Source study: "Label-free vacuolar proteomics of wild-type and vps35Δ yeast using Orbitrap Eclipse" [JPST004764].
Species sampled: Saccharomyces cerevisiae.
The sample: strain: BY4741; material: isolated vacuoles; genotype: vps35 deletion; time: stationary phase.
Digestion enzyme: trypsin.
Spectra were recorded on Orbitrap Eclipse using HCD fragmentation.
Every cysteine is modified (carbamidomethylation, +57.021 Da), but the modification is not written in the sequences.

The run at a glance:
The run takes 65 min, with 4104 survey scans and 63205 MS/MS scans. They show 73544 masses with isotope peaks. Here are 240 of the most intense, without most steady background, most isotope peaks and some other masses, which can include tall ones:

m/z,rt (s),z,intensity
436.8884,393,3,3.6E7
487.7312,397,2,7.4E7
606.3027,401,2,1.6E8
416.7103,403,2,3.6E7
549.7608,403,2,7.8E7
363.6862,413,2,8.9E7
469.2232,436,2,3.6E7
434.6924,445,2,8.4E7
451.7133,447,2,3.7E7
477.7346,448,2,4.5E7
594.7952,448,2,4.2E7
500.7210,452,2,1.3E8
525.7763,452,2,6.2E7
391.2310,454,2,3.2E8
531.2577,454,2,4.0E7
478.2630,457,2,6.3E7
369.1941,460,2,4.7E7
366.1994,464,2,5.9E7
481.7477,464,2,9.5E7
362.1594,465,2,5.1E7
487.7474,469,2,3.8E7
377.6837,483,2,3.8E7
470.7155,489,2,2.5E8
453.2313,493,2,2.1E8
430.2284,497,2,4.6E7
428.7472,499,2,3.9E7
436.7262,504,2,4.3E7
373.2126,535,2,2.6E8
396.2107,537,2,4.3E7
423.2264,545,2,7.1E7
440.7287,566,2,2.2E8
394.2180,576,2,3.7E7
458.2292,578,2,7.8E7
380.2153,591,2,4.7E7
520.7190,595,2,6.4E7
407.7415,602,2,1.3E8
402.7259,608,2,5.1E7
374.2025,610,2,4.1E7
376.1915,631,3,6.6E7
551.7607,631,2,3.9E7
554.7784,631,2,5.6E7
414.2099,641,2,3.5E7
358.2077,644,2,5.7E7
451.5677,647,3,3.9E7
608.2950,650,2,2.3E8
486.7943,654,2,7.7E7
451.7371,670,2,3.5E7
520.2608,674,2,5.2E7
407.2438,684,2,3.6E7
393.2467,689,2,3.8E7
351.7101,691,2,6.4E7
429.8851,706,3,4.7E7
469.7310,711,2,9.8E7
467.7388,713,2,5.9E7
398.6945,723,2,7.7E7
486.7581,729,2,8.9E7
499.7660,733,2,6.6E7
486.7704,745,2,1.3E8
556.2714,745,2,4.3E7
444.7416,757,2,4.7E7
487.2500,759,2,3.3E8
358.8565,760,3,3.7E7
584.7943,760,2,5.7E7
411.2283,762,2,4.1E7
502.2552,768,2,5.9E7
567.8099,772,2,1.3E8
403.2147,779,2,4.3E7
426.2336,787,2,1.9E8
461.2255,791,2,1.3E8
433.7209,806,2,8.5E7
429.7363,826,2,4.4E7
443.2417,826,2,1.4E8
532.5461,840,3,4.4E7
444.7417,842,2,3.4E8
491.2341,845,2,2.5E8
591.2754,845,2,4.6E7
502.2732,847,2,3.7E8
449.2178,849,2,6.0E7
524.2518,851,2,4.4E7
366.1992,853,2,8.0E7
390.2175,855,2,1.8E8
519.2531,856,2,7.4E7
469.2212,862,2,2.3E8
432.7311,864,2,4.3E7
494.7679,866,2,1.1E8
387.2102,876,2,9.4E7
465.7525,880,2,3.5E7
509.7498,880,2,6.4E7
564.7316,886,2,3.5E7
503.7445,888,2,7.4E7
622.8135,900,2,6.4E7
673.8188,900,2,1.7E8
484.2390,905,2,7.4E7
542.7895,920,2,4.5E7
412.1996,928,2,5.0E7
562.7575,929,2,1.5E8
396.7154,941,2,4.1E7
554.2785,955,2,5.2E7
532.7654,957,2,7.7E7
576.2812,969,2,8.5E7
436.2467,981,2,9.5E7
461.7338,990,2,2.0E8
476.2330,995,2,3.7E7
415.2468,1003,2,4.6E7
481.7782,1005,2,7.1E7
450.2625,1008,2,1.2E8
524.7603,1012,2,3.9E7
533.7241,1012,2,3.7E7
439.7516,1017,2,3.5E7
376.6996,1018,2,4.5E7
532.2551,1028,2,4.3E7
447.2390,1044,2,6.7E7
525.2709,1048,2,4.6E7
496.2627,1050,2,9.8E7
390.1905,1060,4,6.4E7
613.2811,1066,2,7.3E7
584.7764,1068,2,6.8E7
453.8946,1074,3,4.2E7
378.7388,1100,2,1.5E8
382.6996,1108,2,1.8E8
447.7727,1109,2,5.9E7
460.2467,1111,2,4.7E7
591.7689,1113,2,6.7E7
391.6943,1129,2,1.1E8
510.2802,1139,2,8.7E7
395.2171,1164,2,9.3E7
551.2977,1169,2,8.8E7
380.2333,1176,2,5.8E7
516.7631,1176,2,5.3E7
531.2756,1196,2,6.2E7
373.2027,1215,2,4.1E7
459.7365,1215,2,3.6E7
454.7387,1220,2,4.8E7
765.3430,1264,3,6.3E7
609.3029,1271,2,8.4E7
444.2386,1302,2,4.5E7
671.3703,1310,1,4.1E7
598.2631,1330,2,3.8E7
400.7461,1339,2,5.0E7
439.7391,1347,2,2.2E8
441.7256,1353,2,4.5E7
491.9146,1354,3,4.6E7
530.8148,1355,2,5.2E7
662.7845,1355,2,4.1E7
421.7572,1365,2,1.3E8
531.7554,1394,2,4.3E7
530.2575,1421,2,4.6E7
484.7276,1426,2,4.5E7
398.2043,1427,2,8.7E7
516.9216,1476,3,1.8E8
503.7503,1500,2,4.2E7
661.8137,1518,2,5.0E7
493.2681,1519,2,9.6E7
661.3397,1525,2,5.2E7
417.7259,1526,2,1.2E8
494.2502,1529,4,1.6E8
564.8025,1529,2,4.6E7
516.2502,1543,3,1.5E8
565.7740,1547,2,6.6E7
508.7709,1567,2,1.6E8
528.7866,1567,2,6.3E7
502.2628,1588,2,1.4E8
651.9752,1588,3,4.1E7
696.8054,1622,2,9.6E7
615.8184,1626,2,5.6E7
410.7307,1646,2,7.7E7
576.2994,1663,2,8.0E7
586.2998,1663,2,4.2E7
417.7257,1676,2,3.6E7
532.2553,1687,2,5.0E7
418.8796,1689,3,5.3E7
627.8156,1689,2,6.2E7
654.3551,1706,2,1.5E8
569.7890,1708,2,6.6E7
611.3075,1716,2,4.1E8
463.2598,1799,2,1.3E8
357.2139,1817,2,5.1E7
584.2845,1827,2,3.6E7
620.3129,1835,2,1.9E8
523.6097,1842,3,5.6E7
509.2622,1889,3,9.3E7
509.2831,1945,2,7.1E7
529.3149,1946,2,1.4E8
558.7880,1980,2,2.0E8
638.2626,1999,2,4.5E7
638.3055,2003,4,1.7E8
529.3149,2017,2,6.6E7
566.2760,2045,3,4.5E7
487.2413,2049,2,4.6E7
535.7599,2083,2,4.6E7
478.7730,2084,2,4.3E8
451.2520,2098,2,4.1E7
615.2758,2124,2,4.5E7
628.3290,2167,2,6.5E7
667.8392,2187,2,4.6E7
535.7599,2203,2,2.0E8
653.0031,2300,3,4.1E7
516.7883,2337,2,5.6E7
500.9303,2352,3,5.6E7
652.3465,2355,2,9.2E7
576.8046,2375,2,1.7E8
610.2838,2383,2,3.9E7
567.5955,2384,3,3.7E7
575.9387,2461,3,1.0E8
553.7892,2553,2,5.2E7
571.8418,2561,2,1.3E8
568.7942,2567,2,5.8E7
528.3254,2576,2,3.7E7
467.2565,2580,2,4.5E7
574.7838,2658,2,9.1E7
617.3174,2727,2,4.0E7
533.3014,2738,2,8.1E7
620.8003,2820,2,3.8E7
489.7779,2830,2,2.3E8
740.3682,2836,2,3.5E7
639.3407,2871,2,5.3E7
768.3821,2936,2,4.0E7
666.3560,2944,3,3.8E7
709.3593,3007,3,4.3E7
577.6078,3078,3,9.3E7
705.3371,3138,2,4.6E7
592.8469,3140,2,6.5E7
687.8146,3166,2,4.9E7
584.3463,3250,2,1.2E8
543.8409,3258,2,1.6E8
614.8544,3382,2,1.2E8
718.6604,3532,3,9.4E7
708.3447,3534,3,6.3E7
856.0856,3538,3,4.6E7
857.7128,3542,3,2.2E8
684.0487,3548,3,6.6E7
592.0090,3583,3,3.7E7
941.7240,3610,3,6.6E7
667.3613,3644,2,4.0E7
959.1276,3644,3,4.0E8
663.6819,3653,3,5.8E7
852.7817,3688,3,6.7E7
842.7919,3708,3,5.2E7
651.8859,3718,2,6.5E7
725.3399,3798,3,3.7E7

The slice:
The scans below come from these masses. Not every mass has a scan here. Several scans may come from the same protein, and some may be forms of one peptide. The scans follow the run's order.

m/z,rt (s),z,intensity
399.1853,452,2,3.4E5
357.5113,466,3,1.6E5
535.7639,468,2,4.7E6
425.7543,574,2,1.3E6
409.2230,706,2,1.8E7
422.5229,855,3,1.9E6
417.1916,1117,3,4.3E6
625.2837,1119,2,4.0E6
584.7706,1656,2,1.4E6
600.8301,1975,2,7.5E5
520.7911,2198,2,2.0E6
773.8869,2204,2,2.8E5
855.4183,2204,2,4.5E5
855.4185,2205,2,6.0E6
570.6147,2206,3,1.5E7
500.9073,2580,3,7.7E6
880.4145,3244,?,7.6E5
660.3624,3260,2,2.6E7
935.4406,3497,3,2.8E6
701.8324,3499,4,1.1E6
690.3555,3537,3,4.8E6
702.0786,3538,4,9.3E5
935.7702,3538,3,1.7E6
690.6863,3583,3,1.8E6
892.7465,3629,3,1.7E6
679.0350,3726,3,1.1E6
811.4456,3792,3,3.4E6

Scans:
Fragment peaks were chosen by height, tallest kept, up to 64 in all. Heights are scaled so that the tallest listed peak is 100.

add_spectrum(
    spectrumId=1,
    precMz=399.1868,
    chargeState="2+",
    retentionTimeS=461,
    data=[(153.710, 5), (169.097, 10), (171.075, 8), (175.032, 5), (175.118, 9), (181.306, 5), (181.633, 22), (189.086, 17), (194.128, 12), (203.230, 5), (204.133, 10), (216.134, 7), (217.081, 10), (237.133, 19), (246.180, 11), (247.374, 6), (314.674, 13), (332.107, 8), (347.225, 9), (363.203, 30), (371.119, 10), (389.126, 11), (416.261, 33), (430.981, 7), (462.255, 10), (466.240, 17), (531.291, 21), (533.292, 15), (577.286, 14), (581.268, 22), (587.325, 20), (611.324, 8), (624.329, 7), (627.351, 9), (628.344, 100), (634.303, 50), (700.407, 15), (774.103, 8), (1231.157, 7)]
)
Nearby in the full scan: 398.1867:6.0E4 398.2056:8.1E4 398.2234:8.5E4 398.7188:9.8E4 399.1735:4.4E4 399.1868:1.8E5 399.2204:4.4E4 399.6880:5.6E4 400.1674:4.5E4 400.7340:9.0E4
Best hit: YGDDTVK (99%)
Peak labels: y2 +VK at 246.180 | y3 +T at 347.225 | y4 +D at 462.255 | y5 +D at 577.286 | y6 +G at 634.303

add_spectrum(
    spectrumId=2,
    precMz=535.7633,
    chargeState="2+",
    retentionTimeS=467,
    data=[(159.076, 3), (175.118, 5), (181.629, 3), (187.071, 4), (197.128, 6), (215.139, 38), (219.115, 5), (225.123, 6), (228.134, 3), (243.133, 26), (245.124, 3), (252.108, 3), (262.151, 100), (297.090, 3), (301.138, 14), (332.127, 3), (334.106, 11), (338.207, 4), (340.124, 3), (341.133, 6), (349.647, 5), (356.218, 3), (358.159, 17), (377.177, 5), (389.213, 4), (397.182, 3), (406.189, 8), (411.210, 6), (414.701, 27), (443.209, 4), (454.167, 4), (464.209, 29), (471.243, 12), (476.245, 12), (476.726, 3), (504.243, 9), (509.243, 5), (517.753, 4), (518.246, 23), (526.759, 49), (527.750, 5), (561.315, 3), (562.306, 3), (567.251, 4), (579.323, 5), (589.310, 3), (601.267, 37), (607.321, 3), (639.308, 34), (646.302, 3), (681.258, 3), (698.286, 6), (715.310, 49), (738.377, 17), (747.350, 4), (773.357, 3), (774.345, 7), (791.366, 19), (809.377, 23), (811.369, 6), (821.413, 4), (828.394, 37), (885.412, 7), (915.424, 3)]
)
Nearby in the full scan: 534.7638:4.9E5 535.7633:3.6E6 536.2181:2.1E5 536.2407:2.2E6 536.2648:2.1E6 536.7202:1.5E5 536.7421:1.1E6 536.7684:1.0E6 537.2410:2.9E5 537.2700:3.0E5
Best hit: ELLNHSDSR (99%)
Peak labels: y1 +R at 175.118 | y2 +S at 262.151 | y3 +D at 377.177 | y4 +S at 464.209 | y5 +H at 601.267 | y5++ at 301.138 | y6 +N at 715.310 | y6++ at 358.159 | y7 +L at 828.394 | y7++ at 414.701 | y8++ +L at 471.243 | b2 +EL at 243.133 | b3 +L at 356.218 | b5 +NH at 607.321 | b7 +SD at 809.377 | y2-NH3 at 245.124 | y6-NH3 at 698.286 | y6-NH3++ at 349.647 | y7-NH3 at 811.369 | y7-NH3++ at 406.189 | b2-H2O at 225.123 | b3-H2O at 338.207 | b5-H2O at 589.310 | b7-H2O at 791.366 | a2 at 215.139 | a5 at 579.323 | p-H2O++ at 526.759 | int(LN) at 228.134 | int(NH) at 252.108 | int(HSD) at 340.124 | int(NHSD) at 454.167

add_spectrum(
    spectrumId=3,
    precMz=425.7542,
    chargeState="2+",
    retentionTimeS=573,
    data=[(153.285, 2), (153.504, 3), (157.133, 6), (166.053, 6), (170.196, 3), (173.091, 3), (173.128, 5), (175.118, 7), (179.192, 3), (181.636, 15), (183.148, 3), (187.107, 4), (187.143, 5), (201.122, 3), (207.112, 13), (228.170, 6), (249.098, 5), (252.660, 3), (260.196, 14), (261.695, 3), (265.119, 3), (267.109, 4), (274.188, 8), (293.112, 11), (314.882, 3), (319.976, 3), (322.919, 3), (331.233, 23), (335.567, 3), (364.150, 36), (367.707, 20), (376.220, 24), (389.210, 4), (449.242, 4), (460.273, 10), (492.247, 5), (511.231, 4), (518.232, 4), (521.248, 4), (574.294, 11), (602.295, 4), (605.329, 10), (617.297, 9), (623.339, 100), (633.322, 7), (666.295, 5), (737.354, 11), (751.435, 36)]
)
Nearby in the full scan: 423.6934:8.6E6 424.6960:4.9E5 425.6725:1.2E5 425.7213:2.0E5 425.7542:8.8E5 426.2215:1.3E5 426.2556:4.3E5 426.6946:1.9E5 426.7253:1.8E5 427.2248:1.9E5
Best hit: VKYEALK (99%)
Peak labels: y2 +LK at 260.196 | y3 +A at 331.233 | y4 +E at 460.273 | y5 +Y at 623.339 | y6 +K at 751.435 | y6++ at 376.220 | b2 +VK at 228.170 | y5-H2O at 605.329 | y6-NH3++ at 367.707 | int(YE-CO) at 265.119 | int(YE) at 293.112 | int(YEA) at 364.150 | int(KYEA) at 492.247

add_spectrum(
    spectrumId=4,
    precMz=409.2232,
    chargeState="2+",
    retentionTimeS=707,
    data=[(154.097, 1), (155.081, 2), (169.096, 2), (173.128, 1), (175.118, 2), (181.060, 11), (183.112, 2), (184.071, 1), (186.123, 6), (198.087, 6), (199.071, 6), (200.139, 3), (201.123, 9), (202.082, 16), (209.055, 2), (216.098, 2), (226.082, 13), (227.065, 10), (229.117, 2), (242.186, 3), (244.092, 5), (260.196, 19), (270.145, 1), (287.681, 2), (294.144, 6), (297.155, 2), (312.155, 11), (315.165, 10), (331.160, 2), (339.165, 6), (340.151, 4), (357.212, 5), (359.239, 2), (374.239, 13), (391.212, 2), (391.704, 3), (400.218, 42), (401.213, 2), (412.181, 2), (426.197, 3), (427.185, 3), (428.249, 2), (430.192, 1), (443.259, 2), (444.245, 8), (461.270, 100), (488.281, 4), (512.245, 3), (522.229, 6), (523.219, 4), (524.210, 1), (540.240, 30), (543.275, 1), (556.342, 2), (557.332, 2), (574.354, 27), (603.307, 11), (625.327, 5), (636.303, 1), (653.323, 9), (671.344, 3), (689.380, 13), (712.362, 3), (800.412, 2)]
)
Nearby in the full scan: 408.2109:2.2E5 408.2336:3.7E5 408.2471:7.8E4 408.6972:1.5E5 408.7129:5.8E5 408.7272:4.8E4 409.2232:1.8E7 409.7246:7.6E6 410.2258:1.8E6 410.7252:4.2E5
Best hit: QDISNLK (99%)
Peak labels: y2 +LK at 260.196 | y3 +N at 374.239 | y4 +S at 461.270 | y5 +I at 574.354 | y5++ at 287.681 | y6 +D at 689.380 | b2 +QD at 244.092 | y2-H2O at 242.186 | y3-NH3 at 357.212 | y4-H2O at 443.259 | y4-NH3 at 444.245 | y5-H2O at 556.342 | y5-NH3 at 557.332 | b2-H2O at 226.082 | b2-NH3 at 227.065 | b3-H2O at 339.165 | b3-NH3 at 340.151 | b4-H2O at 426.197 | b4-NH3 at 427.185 | b5-H2O at 540.240 | b6-H2O at 653.323 | a2 at 216.098 | p-H2O++ at 400.218 | int(IS-CO) at 173.128 | int(IS-H2O) at 183.112 | int(SN-H2O) at 184.071 | int(IS) at 201.123 | int(SN) at 202.082 | int(DI) at 229.117 | int(ISN-H2O) at 297.155 | int(ISN) at 315.165 | int(ISNL) at 428.249 | int(DISN) at 430.192

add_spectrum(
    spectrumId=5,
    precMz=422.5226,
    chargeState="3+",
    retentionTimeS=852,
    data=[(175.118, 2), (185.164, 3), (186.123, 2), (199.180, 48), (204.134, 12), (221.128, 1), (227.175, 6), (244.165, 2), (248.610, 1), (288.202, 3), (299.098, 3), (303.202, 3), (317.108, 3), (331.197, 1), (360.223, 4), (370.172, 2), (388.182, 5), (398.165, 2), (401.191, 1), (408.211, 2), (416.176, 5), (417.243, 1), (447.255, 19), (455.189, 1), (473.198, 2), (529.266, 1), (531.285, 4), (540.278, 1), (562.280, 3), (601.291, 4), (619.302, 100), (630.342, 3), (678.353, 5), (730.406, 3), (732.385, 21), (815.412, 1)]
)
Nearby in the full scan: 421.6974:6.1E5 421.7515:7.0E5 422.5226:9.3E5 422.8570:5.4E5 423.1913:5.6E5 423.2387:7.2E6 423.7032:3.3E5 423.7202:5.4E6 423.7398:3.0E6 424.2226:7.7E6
Best hit: M[Oxidation]DSTHFNEIR (90%)
Peak labels: y1 +R at 175.118 | y2 +I at 288.202 | y3 +E at 417.243 | y4 +N at 531.285 | y5 +F at 678.353 | y6 +H at 815.412 | y6++ at 408.211 | p-CH4SO+++ at 401.191

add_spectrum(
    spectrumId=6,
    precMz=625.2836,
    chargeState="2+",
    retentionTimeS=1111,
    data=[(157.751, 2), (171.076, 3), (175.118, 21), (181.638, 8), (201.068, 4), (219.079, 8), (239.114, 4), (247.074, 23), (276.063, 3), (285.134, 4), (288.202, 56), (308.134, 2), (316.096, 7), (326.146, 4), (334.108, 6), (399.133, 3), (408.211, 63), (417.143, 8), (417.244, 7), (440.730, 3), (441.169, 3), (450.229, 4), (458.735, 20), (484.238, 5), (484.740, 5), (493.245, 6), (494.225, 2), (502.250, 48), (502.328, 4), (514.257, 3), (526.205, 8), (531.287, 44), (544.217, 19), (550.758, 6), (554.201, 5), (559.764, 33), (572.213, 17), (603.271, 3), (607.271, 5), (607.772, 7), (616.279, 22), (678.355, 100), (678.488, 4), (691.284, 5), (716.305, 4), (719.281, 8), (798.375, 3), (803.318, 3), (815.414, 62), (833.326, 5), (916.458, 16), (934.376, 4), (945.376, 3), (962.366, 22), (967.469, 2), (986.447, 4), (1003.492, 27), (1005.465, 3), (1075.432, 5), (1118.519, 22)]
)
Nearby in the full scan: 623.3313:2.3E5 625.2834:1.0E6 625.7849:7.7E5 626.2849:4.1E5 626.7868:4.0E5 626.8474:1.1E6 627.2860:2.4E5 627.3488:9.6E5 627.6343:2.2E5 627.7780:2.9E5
Against scan 5, the neutral mass is about 15.99 Da lighter. Shared peaks include scan 5's y1, y2, y3, y4, y5, y6 and y6++.
Best hit: MDSTHFNEIR (99%)
Peak labels: y1 +R at 175.118 | y2 +I at 288.202 | y3 +E at 417.244 | y4 +N at 531.287 | y5 +F at 678.355 | y6 +H at 815.414 | y6++ at 408.211 | y7 +T at 916.458 | y7++ at 458.735 | y8 +S at 1003.492 | y8++ at 502.250 | y9 +D at 1118.519 | y9++ at 559.764 | b2 +MD at 247.074 | b3 +S at 334.108 | b5 +TH at 572.213 | b6 +F at 719.281 | b7 +N at 833.326 | b8 +E at 962.366 | y4-NH3 at 514.257 | y8-H2O++ at 493.245 | y9-H2O++ at 550.758 | b3-H2O at 316.096 | b4-H2O at 417.143 | b5-H2O at 554.201 | a2 at 219.079 | a5 at 544.217 | a6 at 691.284 | a8 at 934.376 | p-H2O++ at 616.279 | int(TH) at 239.114 | int(HF) at 285.134 | int(STH-H2O) at 308.134 | int(STH) at 326.146 | int(DSTH) at 441.169

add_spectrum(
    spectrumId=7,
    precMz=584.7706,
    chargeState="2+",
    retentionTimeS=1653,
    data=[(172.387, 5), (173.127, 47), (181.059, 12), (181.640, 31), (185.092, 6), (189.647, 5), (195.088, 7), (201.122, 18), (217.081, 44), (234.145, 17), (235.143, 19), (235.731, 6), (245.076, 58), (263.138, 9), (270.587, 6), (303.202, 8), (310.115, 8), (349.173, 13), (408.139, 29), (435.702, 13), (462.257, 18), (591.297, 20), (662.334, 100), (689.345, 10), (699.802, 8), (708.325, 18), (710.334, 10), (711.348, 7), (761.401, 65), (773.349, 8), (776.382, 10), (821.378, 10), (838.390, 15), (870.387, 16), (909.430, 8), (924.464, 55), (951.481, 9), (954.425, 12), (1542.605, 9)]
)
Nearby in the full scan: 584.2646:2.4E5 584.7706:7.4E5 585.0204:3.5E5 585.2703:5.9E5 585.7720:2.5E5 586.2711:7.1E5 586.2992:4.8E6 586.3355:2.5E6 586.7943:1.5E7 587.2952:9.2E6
Best hit: DEYVAELDSK (99%)
Peak labels: y2 +SK at 234.145 | y3 +D at 349.173 | y4 +L at 462.257 | y5 +E at 591.297 | y6 +A at 662.334 | y7 +V at 761.401 | y8 +Y at 924.464 | b2 +DE at 245.076 | b3 +Y at 408.139 | a2 at 217.081 | int(YV-CO) at 235.143 | int(YV) at 263.138

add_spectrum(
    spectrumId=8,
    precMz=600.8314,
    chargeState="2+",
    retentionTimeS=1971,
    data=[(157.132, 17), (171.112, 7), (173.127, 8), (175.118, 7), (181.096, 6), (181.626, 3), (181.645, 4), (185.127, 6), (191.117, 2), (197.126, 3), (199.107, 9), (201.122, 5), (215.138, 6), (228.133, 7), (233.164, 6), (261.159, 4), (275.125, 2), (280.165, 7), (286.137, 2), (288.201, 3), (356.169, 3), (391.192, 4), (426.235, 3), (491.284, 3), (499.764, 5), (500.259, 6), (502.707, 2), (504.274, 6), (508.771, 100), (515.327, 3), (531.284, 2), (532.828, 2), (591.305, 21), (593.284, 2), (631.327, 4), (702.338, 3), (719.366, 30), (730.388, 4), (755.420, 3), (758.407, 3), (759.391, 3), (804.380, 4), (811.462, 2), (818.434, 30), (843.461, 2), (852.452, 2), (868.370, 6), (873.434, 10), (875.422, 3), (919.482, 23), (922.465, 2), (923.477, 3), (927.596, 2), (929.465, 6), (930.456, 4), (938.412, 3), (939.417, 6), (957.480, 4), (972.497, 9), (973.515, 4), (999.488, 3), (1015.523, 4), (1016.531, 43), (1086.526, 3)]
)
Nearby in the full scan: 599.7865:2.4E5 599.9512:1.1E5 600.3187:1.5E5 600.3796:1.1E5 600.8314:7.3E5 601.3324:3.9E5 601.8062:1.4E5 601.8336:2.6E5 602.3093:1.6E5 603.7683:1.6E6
Best hit: ALPTVQSLSER (99%)
Peak labels: y1 +R at 175.118 | y3 +SE at 391.192 | y4 +L at 504.274 | y5 +S at 591.305 | y6 +Q at 719.366 | y7 +V at 818.434 | y8 +T at 919.482 | y9 +P at 1016.531 | y9++ at 508.771 | b2 +AL at 185.127 | y6-NH3 at 702.338 | y9-H2O++ at 499.764 | y9-NH3++ at 500.259 | a2 at 157.132 | int(PT-CO) at 171.112 | int(TV-CO) at 173.127 | int(PT-H2O) at 181.096 | int(PT) at 199.107 | int(TV) at 201.122 | int(VQ) at 228.133 | int(PTVQ) at 426.235

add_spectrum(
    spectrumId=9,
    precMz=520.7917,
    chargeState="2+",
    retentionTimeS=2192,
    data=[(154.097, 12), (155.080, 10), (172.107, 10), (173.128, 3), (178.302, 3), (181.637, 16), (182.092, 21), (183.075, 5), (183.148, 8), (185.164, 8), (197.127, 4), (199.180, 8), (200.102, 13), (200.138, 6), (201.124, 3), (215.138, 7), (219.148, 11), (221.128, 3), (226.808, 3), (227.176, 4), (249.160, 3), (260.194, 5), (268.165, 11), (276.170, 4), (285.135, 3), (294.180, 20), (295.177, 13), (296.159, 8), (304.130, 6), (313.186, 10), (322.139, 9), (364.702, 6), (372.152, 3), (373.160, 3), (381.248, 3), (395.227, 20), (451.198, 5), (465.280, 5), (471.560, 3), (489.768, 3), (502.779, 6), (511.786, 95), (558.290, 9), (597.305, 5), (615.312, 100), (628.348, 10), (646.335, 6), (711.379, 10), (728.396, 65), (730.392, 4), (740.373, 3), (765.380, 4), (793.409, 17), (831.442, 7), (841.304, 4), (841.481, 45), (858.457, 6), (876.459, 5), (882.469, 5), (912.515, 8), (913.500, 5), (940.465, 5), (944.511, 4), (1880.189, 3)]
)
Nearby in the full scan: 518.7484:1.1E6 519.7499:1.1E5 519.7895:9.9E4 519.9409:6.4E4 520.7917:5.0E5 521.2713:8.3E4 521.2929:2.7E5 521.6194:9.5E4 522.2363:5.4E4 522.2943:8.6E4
Best hit: QAIIGYTFK (99%)
Peak labels: y2 +FK at 294.180 | y3 +T at 395.227 | y4 +Y at 558.290 | y5 +G at 615.312 | y6 +I at 728.396 | y6++ at 364.702 | y7 +I at 841.481 | y8 +A at 912.515 | b2 +QA at 200.102 | b3 +I at 313.186 | y2-H2O at 276.170 | y5-H2O at 597.305 | b2-H2O at 182.092 | b2-NH3 at 183.075 | b3-H2O at 295.177 | b3-NH3 at 296.159 | b5-H2O at 465.280 | b6-H2O at 628.348 | b8-H2O at 876.459 | a2 at 172.107 | p-H2O++ at 511.786 | int(II-CO) at 199.180 | int(II) at 227.176 | int(GYT-H2O) at 304.130 | int(GYT) at 322.139

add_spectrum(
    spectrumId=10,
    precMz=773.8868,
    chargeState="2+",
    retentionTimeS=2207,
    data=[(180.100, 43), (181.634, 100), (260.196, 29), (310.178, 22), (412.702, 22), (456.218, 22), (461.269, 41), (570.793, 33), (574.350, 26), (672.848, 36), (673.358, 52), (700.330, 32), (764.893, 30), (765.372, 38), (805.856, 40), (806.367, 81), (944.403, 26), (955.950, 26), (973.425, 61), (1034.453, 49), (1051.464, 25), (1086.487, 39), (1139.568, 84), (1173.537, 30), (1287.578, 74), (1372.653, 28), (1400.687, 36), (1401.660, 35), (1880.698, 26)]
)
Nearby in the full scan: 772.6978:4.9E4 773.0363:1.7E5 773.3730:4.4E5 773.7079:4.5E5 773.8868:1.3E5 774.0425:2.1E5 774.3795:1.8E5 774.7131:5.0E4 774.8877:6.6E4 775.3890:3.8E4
Compared with scan 4, this peptide measures about 729.33 Da heavier. Recurring here: scan 4's y2, y4 and y5. Shifted by that mass: that scan's b2 to 973.425 (b8 here).
Best hit: SDEELRQDISNLK (99%)
Peak labels: y2 +LK at 260.196 | y4 +SN at 461.269 | y5 +I at 574.350 | y11++ at 672.848 | b8 at 973.425 | b9 +I at 1086.487 | b10 +S at 1173.537 | b11 +N at 1287.578 | b12 +L at 1400.687 | p-H2O++ at 764.893 | p-NH3++ at 765.372

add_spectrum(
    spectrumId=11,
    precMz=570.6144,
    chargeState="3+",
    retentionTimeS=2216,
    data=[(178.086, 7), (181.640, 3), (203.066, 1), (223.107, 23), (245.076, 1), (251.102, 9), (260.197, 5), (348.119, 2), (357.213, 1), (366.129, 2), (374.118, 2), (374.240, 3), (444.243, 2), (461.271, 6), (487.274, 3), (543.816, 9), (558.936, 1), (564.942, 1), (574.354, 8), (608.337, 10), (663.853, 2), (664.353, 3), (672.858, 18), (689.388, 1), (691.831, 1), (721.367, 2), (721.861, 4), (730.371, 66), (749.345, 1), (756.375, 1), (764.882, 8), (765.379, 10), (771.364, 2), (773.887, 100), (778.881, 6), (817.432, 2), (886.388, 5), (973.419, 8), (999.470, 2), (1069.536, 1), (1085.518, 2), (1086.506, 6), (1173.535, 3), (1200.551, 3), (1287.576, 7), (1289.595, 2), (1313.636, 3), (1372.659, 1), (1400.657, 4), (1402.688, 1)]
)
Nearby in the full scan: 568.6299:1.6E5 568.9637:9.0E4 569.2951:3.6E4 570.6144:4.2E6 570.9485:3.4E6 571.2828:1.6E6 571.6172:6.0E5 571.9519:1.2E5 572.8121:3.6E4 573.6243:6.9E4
Compared with scan 10, this peptide measures about 163.06 Da heavier. The two peak together, so the shorter may have broken off the longer in the ion source. Recurring here: scan 10's y2, y4, y5 and y11++.
Best hit: YSDEELRQDISNLK (99%)
Peak labels: y2 +LK at 260.197 | y3 +N at 374.240 | y4 +S at 461.271 | y5 +I at 574.354 | y6 +D at 689.388 | y7 +Q at 817.432 | y8++ +R at 487.274 | y9++ +L at 543.816 | y10++ +E at 608.337 | y11++ +E at 672.858 | y12++ +D at 730.371 | y13++ +S at 773.887 | b2 +YS at 251.102 | b3 +D at 366.129 | y3-NH3 at 357.213 | y4-NH3 at 444.243 | y11-H2O++ at 663.853 | y12-H2O++ at 721.367 | y12-NH3++ at 721.861 | y13-H2O++ at 764.882 | y13-NH3++ at 765.379 | b3-H2O at 348.119 | a2 at 223.107 | p-NH3+++ at 564.942 | int(SD) at 203.066 | int(DE) at 245.076 | int(DEE) at 374.118 | y11-H2O++ M+1 at 664.353

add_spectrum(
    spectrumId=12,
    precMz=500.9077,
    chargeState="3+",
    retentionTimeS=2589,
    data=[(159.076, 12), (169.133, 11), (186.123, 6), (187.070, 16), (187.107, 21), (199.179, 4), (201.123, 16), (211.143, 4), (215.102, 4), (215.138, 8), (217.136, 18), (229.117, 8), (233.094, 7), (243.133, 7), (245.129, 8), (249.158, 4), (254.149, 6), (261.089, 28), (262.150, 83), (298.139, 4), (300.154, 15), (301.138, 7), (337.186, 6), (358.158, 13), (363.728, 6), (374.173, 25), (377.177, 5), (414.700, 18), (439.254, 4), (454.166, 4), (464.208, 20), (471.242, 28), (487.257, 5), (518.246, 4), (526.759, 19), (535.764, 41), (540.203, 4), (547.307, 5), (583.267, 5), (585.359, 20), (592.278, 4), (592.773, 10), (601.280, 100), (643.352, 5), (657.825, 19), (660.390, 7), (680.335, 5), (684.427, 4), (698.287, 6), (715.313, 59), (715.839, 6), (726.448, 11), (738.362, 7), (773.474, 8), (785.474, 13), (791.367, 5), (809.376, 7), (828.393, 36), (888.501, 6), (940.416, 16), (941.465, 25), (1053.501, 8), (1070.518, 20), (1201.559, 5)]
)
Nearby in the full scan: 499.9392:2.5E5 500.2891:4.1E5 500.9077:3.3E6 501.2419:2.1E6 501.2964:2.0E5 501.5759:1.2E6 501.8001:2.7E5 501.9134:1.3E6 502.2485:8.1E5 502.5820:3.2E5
Compared with scan 2, the neutral mass is about 430.19 Da heavier. Shared peaks include scan 2's y3, y4, y5++, y6, y6++, y7, y7++ and y8++.
Best hit: ADIMELLNHSDSR (99%)
Peak labels: y2 +SR at 262.150 | y3 +D at 377.177 | y4 +S at 464.208 | y5++ +H at 301.138 | y6 +N at 715.313 | y6++ at 358.158 | y7 +L at 828.393 | y7++ at 414.700 | y8++ +L at 471.242 | y9 +E at 1070.518 | y9++ at 535.764 | y10 +M at 1201.559 | y11++ +I at 657.825 | b2 +AD at 187.070 | b3 +I at 300.154 | y6-NH3 at 698.287 | y9-NH3 at 1053.501 | y9-H2O++ at 526.759 | y10-H2O++ at 592.278 | y10-NH3++ at 592.773 | a2 at 159.076 | int(DI-CO) at 201.123 | int(EL-CO) at 215.138 | int(IM-CO) at 217.136 | int(DI) at 229.117 | int(ME-CO) at 233.094 | int(EL) at 243.133 | int(IM) at 245.129 | int(ME) at 261.089 | int(IME) at 374.173 | int(NHSD) at 454.166 | int(IMEL) at 487.257

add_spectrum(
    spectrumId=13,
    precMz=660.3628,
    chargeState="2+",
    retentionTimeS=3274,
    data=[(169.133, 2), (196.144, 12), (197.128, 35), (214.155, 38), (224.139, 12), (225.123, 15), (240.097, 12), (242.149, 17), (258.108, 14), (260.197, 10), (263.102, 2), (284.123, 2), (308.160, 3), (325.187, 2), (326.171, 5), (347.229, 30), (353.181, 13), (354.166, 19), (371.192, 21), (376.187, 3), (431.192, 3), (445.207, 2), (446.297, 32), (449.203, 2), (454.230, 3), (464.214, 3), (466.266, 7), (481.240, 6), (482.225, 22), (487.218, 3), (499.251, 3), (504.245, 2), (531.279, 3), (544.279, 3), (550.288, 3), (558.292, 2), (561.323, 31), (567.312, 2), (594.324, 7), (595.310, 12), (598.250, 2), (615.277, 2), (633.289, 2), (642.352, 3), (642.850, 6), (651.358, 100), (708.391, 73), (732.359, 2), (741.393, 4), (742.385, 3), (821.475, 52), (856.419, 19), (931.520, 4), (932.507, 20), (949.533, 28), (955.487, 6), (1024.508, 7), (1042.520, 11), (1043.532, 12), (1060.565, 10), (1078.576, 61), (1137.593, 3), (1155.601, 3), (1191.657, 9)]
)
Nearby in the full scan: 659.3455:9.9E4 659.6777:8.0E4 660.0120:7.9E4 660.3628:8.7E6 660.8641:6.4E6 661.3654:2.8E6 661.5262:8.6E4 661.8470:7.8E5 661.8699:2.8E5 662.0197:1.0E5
Best hit: QLEQLFDVSLK (99%)
Peak labels: y2 +LK at 260.197 | y3 +S at 347.229 | y4 +V at 446.297 | y5 +D at 561.323 | y6 +F at 708.391 | y7 +L at 821.475 | y8 +Q at 949.533 | y9 +E at 1078.576 | y10 +L at 1191.657 | b2 +QL at 242.149 | b3 +E at 371.192 | b4 +Q at 499.251 | y8-H2O at 931.520 | y8-NH3 at 932.507 | y8-H2O++ at 466.266 | y9-H2O at 1060.565 | y9-NH3++ at 531.279 | b2-H2O at 224.139 | b2-NH3 at 225.123 | b3-H2O at 353.181 | b3-NH3 at 354.166 | b4-H2O at 481.240 | b4-NH3 at 482.225 | b5-H2O at 594.324 | b5-NH3 at 595.310 | b6-H2O at 741.393 | b7-H2O at 856.419 | b8-H2O at 955.487 | b9-H2O at 1042.520 | b10-H2O at 1155.601 | a2 at 214.155 | p-H2O++ at 651.358 | int(EQ-H2O) at 240.097 | int(EQ) at 258.108 | int(FD) at 263.102 | int(LFD) at 376.187 | int(FDVS) at 449.203 | int(QLFD) at 504.245 | b9-H2O M+1 at 1043.532

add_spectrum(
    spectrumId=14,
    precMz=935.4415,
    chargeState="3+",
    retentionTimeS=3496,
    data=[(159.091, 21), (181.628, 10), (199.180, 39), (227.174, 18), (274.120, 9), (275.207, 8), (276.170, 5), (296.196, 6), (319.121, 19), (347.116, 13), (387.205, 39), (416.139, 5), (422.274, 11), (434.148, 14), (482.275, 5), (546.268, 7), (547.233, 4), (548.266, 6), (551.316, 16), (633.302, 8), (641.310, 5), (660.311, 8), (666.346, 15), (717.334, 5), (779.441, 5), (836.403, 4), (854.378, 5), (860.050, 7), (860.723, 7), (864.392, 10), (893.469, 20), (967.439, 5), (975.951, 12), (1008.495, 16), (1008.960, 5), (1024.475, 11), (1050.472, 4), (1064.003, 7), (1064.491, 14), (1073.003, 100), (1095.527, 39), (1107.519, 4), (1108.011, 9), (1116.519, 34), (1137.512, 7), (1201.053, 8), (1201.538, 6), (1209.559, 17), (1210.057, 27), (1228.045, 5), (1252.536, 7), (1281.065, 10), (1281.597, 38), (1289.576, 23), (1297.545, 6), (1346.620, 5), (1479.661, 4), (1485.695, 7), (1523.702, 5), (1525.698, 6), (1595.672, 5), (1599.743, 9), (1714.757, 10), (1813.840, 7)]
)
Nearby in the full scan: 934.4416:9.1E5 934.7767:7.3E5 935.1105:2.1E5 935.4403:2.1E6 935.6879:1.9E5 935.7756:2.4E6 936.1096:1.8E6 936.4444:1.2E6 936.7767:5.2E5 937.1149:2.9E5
Best hit: LLCWSPPHVDNGFWSDNIDEFKK (99%)
Peak labels: y2 +KK at 275.207 | y3 +F at 422.274 | y4 +E at 551.316 | y5 +D at 666.346 | y7 +NI at 893.469 | y8 +D at 1008.495 | y9 +S at 1095.527 | y9++ at 548.266 | y10 +W at 1281.597 | y10++ at 641.310 | y12 +GF at 1485.695 | y13 +N at 1599.743 | y14 +D at 1714.757 | y15 +V at 1813.840 | y16++ +H at 975.951 | y17++ +P at 1024.475 | y18++ +P at 1073.003 | y19++ +S at 1116.519 | y20++ +W at 1209.559 | y21++ +C at 1289.576 | y21+++ at 860.050 | b2 +LL at 227.174 | b3 +C at 387.205 | b5 +WS at 660.311 | b13 at 1523.702 | y16-NH3++ at 967.439 | y18-H2O++ at 1064.003 | y18-NH3++ at 1064.491 | y19-H2O++ at 1107.519 | y19-NH3++ at 1108.011 | y20-NH3++ at 1201.053 | y21-NH3++ at 1281.065 | b7-H2O at 836.403 | a2 at 199.180 | int(LC) at 274.120 | int(FK) at 276.170 | int(CW-CO) at 319.121 | int(CW) at 347.116 | int(CWS-H2O) at 416.139 | int(CWS) at 434.148 | int(PPHVD) at 546.268 | int(LCWS) at 547.233 | Imm-W at 159.091 | y20++ M+1 at 1210.057

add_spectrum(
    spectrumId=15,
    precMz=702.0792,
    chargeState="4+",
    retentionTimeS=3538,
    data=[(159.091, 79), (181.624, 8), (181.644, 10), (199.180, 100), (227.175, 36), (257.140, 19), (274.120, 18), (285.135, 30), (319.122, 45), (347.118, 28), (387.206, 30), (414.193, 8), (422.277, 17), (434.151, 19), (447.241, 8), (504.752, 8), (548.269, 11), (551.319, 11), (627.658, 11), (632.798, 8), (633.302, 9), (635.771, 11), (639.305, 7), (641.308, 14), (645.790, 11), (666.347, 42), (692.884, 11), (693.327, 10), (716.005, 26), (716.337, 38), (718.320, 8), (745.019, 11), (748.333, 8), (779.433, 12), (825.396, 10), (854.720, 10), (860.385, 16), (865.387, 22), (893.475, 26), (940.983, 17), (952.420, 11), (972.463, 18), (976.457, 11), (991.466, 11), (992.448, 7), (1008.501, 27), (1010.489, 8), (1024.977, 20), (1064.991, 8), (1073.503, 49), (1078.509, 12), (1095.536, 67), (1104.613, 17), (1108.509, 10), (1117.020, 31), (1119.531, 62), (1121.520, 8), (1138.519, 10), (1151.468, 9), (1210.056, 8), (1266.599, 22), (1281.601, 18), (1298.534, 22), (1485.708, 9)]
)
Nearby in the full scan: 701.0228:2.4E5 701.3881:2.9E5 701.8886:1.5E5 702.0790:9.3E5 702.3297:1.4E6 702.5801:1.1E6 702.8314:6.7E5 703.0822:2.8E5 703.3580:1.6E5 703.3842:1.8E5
Against scan 14, this peptide measures about 0.99 Da heavier. The peaks in common include scan 14's y5, y7, y8, y9, y9++, y10, y10++ and y12. Moved by the same mass, divided by the ion's charge: that scan's y16++ to 976.457, y17++ to 1024.977, y18++ to 1073.503, y19++ to 1117.020, y20++ to 1210.056.
Best hit: LLCWSPPHVDN[Deamidated]GFWSDNIDEFKK (90%)
Peak labels: y3 +FKK at 422.277 | y4 +E at 551.319 | y5 +D at 666.347 | y6 +I at 779.433 | y7 +N at 893.475 | y7++ at 447.241 | y8 +D at 1008.501 | y8++ at 504.752 | y9 +S at 1095.536 | y9++ at 548.269 | y10 +W at 1281.601 | y10++ at 641.308 | y12 +GF at 1485.708 | y16++ at 976.457 | y17++ +P at 1024.977 | y18++ +P at 1073.503 | y18+++ at 716.005 | y19++ +S at 1117.020 | y19+++ at 745.019 | y20++ +W at 1210.056 | y21+++ +C at 860.385 | b2 +LL at 227.175 | b3 +C at 387.206 | y9-NH3 at 1078.509 | y10-NH3++ at 632.798 | y18-NH3++ at 1064.991 | y19-NH3++ at 1108.509 | a2 at 199.180 | int(LC) at 274.120 | int(CW-CO) at 319.122 | int(CW) at 347.118 | int(CWS) at 434.151 | Imm-W at 159.091 | y10-NH3++ M+1 at 633.302 | y18+++ M+1 at 716.337

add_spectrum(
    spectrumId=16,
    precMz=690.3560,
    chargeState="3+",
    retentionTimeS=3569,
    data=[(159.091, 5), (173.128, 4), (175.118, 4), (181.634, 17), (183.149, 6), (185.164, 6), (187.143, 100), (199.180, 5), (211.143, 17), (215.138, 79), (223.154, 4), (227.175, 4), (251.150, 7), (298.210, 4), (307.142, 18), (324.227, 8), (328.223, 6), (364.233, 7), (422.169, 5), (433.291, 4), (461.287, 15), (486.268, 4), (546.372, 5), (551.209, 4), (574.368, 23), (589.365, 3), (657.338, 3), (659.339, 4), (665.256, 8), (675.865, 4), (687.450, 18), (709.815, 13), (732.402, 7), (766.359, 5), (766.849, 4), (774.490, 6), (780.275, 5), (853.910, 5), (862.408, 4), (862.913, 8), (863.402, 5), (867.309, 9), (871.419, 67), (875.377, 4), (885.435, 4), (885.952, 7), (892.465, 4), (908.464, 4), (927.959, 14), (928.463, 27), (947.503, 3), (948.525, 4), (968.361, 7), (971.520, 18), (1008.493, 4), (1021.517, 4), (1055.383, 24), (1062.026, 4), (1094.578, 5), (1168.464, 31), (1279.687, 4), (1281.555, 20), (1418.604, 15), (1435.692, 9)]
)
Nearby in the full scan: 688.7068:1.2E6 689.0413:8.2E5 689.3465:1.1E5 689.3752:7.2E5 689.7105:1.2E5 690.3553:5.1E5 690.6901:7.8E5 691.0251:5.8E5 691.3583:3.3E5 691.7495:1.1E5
Best hit: TLIPLIHLLSTSDNEDCK (99%)
Peak labels: y2 +CK at 307.142 | y3 +D at 422.169 | y4 +E at 551.209 | y5 +N at 665.256 | y6 +D at 780.275 | y7 +S at 867.309 | y8 +T at 968.361 | y9 +S at 1055.383 | y10 +L at 1168.464 | y11 +L at 1281.555 | y12 +H at 1418.604 | y12++ at 709.815 | y13++ +I at 766.359 | y15++ +PL at 871.419 | y16++ +I at 927.959 | b2 +TL at 215.138 | b3 +I at 328.223 | y15-H2O++ at 862.408 | y15-NH3++ at 862.913 | a2 at 187.143 | int(IP-CO) at 183.149 | int(LI-CO) at 199.180 | int(IP) at 211.143 | int(IH-CO) at 223.154 | int(LI) at 227.175 | int(IH) at 251.150 | int(LIP) at 324.227 | int(LIH) at 364.233 | int(PLIH) at 461.287 | int(PLIHL) at 574.368 | int(PLIHLL) at 687.450 | y16++ M+1 at 928.463

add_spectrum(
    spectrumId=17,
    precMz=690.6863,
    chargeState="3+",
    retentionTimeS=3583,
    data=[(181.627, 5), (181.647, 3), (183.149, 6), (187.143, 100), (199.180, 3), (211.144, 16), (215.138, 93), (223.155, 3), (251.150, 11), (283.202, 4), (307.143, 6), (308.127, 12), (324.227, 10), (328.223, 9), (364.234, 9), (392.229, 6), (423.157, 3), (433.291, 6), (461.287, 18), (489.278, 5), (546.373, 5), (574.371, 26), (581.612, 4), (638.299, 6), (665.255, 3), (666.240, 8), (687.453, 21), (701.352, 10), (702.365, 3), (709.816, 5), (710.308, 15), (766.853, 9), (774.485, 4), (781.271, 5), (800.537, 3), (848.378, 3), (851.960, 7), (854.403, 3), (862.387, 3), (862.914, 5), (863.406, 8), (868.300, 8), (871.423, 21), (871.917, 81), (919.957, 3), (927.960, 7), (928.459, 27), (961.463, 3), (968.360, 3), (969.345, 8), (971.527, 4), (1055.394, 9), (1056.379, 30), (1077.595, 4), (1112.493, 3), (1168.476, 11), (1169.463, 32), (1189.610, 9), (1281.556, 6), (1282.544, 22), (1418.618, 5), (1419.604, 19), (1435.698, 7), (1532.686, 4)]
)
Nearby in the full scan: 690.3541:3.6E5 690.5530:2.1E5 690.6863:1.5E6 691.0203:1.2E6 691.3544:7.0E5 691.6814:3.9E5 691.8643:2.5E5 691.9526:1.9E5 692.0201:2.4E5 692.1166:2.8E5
Against scan 16, this peptide measures about 0.99 Da heavier. The peaks in common include scan 16's b2, b3 and y2. Shifted by that mass: scan 16's y5 to 666.240, y6 to 781.271, y7 to 868.300, y8 to 969.345, y9 to 1056.379.
Best hit: TLIPLIHLLSTSDN[Deamidated]EDCK (80%)
Peak labels: y2 +CK at 307.143 | y5 +N[Deamidated]ED at 666.240 | y6 +D at 781.271 | y7 +S at 868.300 | y8 +T at 969.345 | y9 +S at 1056.379 | y10 +L at 1169.463 | y11 +L at 1282.544 | y12 +H at 1419.604 | y12++ at 710.308 | y13 +I at 1532.686 | y13++ at 766.853 | y15++ +PL at 871.917 | y15+++ at 581.612 | y16++ +I at 928.459 | b2 +TL at 215.138 | b3 +I at 328.223 | y15-H2O++ at 862.914 | y15-NH3++ at 863.406 | a2 at 187.143 | int(IP-CO) at 183.149 | int(IP) at 211.144 | int(IH-CO) at 223.155 | int(IH) at 251.150 | int(LIP) at 324.227 | int(LIH) at 364.234 | int(PLIH) at 461.287 | int(PLIHL) at 574.371 | int(PLIHLL) at 687.453

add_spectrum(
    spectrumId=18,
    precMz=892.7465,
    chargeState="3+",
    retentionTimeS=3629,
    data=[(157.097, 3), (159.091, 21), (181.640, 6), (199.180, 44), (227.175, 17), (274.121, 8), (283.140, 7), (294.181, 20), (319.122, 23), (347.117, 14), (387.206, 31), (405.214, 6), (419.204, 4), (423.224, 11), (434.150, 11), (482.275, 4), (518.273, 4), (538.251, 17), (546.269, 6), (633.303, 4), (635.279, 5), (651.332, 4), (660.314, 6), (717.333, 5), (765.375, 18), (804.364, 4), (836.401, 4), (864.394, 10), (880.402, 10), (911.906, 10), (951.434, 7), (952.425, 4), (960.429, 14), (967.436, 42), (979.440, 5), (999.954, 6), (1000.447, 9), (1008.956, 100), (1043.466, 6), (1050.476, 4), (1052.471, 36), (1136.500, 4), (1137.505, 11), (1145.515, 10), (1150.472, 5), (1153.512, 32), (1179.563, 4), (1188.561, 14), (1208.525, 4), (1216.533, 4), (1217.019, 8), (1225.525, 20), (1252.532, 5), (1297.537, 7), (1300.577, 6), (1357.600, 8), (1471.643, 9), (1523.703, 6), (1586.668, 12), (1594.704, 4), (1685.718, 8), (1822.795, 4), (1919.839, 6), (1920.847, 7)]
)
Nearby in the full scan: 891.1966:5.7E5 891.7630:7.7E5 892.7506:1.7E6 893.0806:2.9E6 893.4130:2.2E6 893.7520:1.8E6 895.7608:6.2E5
Compared with scan 14, this peptide measures about 128.09 Da lighter. Recurring here: that scan's b2, b3, b5 and b13. Shifted by that mass: scan 14's y3 to 294.181 (y2 here), y4 to 423.224 (y3 here), y5 to 538.251 (y4 here), y7 to 765.375 (y6 here), y8 to 880.402 (y7 here).
Best hit: LLCWSPPHVDNGFWSDNIDEFK (99%)
Peak labels: y2 +FK at 294.181 | y3 +E at 423.224 | y4 +D at 538.251 | y5 +I at 651.332 | y6 +N at 765.375 | y7 +D at 880.402 | y8 +S at 967.436 | y9 +W at 1153.512 | y10 +F at 1300.577 | y11 +G at 1357.600 | y12 +N at 1471.643 | y13 +D at 1586.668 | y15 +HV at 1822.795 | y15++ at 911.906 | y16 +P at 1919.839 | y16++ at 960.429 | y17++ +P at 1008.956 | y18++ +S at 1052.471 | y19++ +W at 1145.515 | y20++ +C at 1225.525 | b2 +LL at 227.175 | b3 +C at 387.206 | b5 +WS at 660.314 | b13 at 1523.703 | y3-H2O at 405.214 | y16-H2O++ at 951.434 | y17-H2O++ at 999.954 | y17-NH3++ at 1000.447 | y18-H2O++ at 1043.466 | y20-NH3++ at 1217.019 | b7-H2O at 836.401 | a2 at 199.180 | int(LC) at 274.121 | int(CW-CO) at 319.122 | int(CW) at 347.117 | int(SPPH) at 419.204 | int(CWS) at 434.150 | int(PPHVD) at 546.269 | Imm-W at 159.091 | y16 M+1 at 1920.847

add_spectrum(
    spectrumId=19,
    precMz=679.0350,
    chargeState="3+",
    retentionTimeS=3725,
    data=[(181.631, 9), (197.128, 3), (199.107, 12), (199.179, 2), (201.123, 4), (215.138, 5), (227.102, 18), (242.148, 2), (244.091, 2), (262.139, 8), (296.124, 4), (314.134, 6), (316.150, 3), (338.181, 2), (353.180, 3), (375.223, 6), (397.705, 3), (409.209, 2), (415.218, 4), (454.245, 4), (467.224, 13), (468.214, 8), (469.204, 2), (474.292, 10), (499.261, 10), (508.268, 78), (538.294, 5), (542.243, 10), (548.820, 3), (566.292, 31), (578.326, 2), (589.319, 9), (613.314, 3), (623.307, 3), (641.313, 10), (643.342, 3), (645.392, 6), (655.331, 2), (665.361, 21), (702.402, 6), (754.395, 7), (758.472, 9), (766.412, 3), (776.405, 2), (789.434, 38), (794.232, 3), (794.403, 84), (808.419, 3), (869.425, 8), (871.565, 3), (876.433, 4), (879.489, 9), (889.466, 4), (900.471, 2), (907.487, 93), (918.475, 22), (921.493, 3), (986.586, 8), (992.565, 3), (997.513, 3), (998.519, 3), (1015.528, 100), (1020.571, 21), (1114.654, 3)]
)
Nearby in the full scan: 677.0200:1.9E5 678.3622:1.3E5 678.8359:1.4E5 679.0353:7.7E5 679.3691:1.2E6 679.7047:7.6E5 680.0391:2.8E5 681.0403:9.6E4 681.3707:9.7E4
Best hit: DITHVVELLPESIDVLDK (99%)
Peak labels: y2 +DK at 262.139 | y3 +L at 375.223 | y4 +V at 474.292 | y5 +D at 589.319 | y6 +I at 702.402 | y7 +S at 789.434 | y8 +E at 918.475 | y9 +P at 1015.528 | y9++ at 508.268 | b4 at 467.224 | b5 +V at 566.292 | b6 +V at 665.361 | b7 +E at 794.403 | b7++ at 397.705 | b8 +L at 907.487 | b8++ at 454.245 | b9 +L at 1020.571 | y8-H2O at 900.471 | y9-H2O at 997.513 | y9-H2O++ at 499.261 | a2 at 201.123 | a5 at 538.294 | a7 at 766.412 | a8 at 879.489 | int(IT-H2O) at 197.128 | int(PE-CO) at 199.107 | int(IT) at 215.138 | int(PE) at 227.102 | int(PES-H2O) at 296.124 | int(PES) at 314.134 | int(SID) at 316.150 | int(THV) at 338.181 | int(SIDV) at 415.218 | int(PESID) at 542.243 | int(PESIDV) at 641.313 | y9-H2O M+1 at 998.519

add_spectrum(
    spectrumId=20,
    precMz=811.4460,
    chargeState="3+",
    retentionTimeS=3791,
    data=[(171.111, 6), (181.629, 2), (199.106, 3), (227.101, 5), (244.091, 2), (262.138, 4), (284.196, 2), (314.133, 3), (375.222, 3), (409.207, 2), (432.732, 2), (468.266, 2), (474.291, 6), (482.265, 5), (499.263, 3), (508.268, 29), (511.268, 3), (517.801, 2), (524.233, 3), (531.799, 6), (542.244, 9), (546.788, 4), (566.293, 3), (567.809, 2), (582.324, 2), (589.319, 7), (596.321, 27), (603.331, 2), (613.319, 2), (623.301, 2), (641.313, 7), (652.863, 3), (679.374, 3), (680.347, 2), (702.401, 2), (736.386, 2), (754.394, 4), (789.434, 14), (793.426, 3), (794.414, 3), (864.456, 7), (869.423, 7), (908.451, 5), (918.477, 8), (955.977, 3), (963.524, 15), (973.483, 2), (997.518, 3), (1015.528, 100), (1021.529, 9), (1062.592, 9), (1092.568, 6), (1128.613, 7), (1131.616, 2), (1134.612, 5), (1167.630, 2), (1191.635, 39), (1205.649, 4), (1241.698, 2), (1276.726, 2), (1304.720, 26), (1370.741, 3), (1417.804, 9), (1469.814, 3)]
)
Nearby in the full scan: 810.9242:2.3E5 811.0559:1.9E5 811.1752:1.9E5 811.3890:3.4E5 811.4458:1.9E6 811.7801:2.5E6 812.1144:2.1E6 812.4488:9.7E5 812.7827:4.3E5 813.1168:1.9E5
Compared with scan 19, the neutral mass is about 397.23 Da heavier. The peaks in common include scan 19's y3, y4, y5, y6, y7, y8, y9 and y9++. Moved by the same mass, divided by the ion's charge: scan 19's b4 to 864.456 (b8 here), b5 to 963.524 (b9 here), b6 to 1062.592 (b10 here), b7 to 1191.635 (b11 here), b7++ to 596.321 (b11++ here).
Best hit: VALNDITHVVELLPESIDVLDK (99%)
Peak labels: y2 +DK at 262.138 | y3 +L at 375.222 | y4 +V at 474.291 | y5 +D at 589.319 | y6 +I at 702.401 | y7 +S at 789.434 | y8 +E at 918.477 | y9 +P at 1015.528 | y9++ at 508.268 | y10 +L at 1128.613 | y11 +L at 1241.698 | y12 +E at 1370.741 | y13 +V at 1469.814 | y20++ at 1131.616 | b2 +VA at 171.111 | b3 +L at 284.196 | b8 at 864.456 | b8++ at 432.732 | b9 +V at 963.524 | b9++ at 482.265 | b10 +V at 1062.592 | b10++ at 531.799 | b11 +E at 1191.635 | b11++ at 596.321 | b12 +L at 1304.720 | b12++ at 652.863 | b13 +L at 1417.804 | y9-H2O at 997.518 | y9-H2O++ at 499.263 | b21-H2O++ at 1134.612 | a12 at 1276.726 | int(PE-CO) at 199.106 | int(PE) at 227.101 | int(PES) at 314.133 | int(PESID) at 542.244 | int(PESIDV) at 641.313

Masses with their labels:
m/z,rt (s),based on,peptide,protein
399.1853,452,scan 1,YGDDTVK,VMA13
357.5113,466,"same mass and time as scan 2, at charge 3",ELLNHSDSR,VMA13
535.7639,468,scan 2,ELLNHSDSR,VMA13
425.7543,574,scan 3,VKYEALK,VMA13
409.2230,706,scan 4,QDISNLK,VMA13
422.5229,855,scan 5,M[Oxidation]DSTHFNEIR,VMA13
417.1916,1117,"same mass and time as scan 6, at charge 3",MDSTHFNEIR,VMA13
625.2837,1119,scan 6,MDSTHFNEIR,VMA13
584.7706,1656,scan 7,DEYVAELDSK,VMA13
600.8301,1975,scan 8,ALPTVQSLSER,VMA13
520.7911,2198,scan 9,QAIIGYTFK,VMA13
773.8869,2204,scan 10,SDEELRQDISNLK,VMA13
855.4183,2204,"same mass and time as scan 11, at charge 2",YSDEELRQDISNLK,VMA13
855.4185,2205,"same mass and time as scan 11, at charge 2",YSDEELRQDISNLK,VMA13
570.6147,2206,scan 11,YSDEELRQDISNLK,VMA13
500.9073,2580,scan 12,ADIMELLNHSDSR,VMA13
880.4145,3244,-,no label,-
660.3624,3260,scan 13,QLEQLFDVSLK,VMA13
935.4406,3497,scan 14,LLCWSPPHVDNGFWSDNIDEFKK,VMA13
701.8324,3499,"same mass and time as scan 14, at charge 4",LLCWSPPHVDNGFWSDNIDEFKK,VMA13
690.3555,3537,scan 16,TLIPLIHLLSTSDNEDCK,VMA13
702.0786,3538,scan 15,LLCWSPPHVDN[Deamidated]GFWSDNIDEFKK,VMA13
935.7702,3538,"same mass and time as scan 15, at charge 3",LLCWSPPHVDN[Deamidated]GFWSDNIDEFKK,VMA13
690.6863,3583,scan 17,TLIPLIHLLSTSDN[Deamidated]EDCK (uncertain),"VMA13, if the peptide is right"
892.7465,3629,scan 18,LLCWSPPHVDNGFWSDNIDEFK,VMA13
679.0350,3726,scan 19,DITHVVELLPESIDVLDK,VMA13
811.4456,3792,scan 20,VALNDITHVVELLPESIDVLDK,VMA13

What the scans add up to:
- Scans 1, 2, 3, 4, 5, 6, 7, 8, 9, 10, 11, 12, 13, 14, 15, 16, 18, 19 and 20: 17 peptides of V-type proton ATPase subunit H (VMA13, P41807). These scans cover residues 8-17, 76-93, 109-115, 123-133, 318-328, 330-343, 357-389, 422-443, 448-467 and 470-478 of its 478 residues. Scan 17 may belong here too.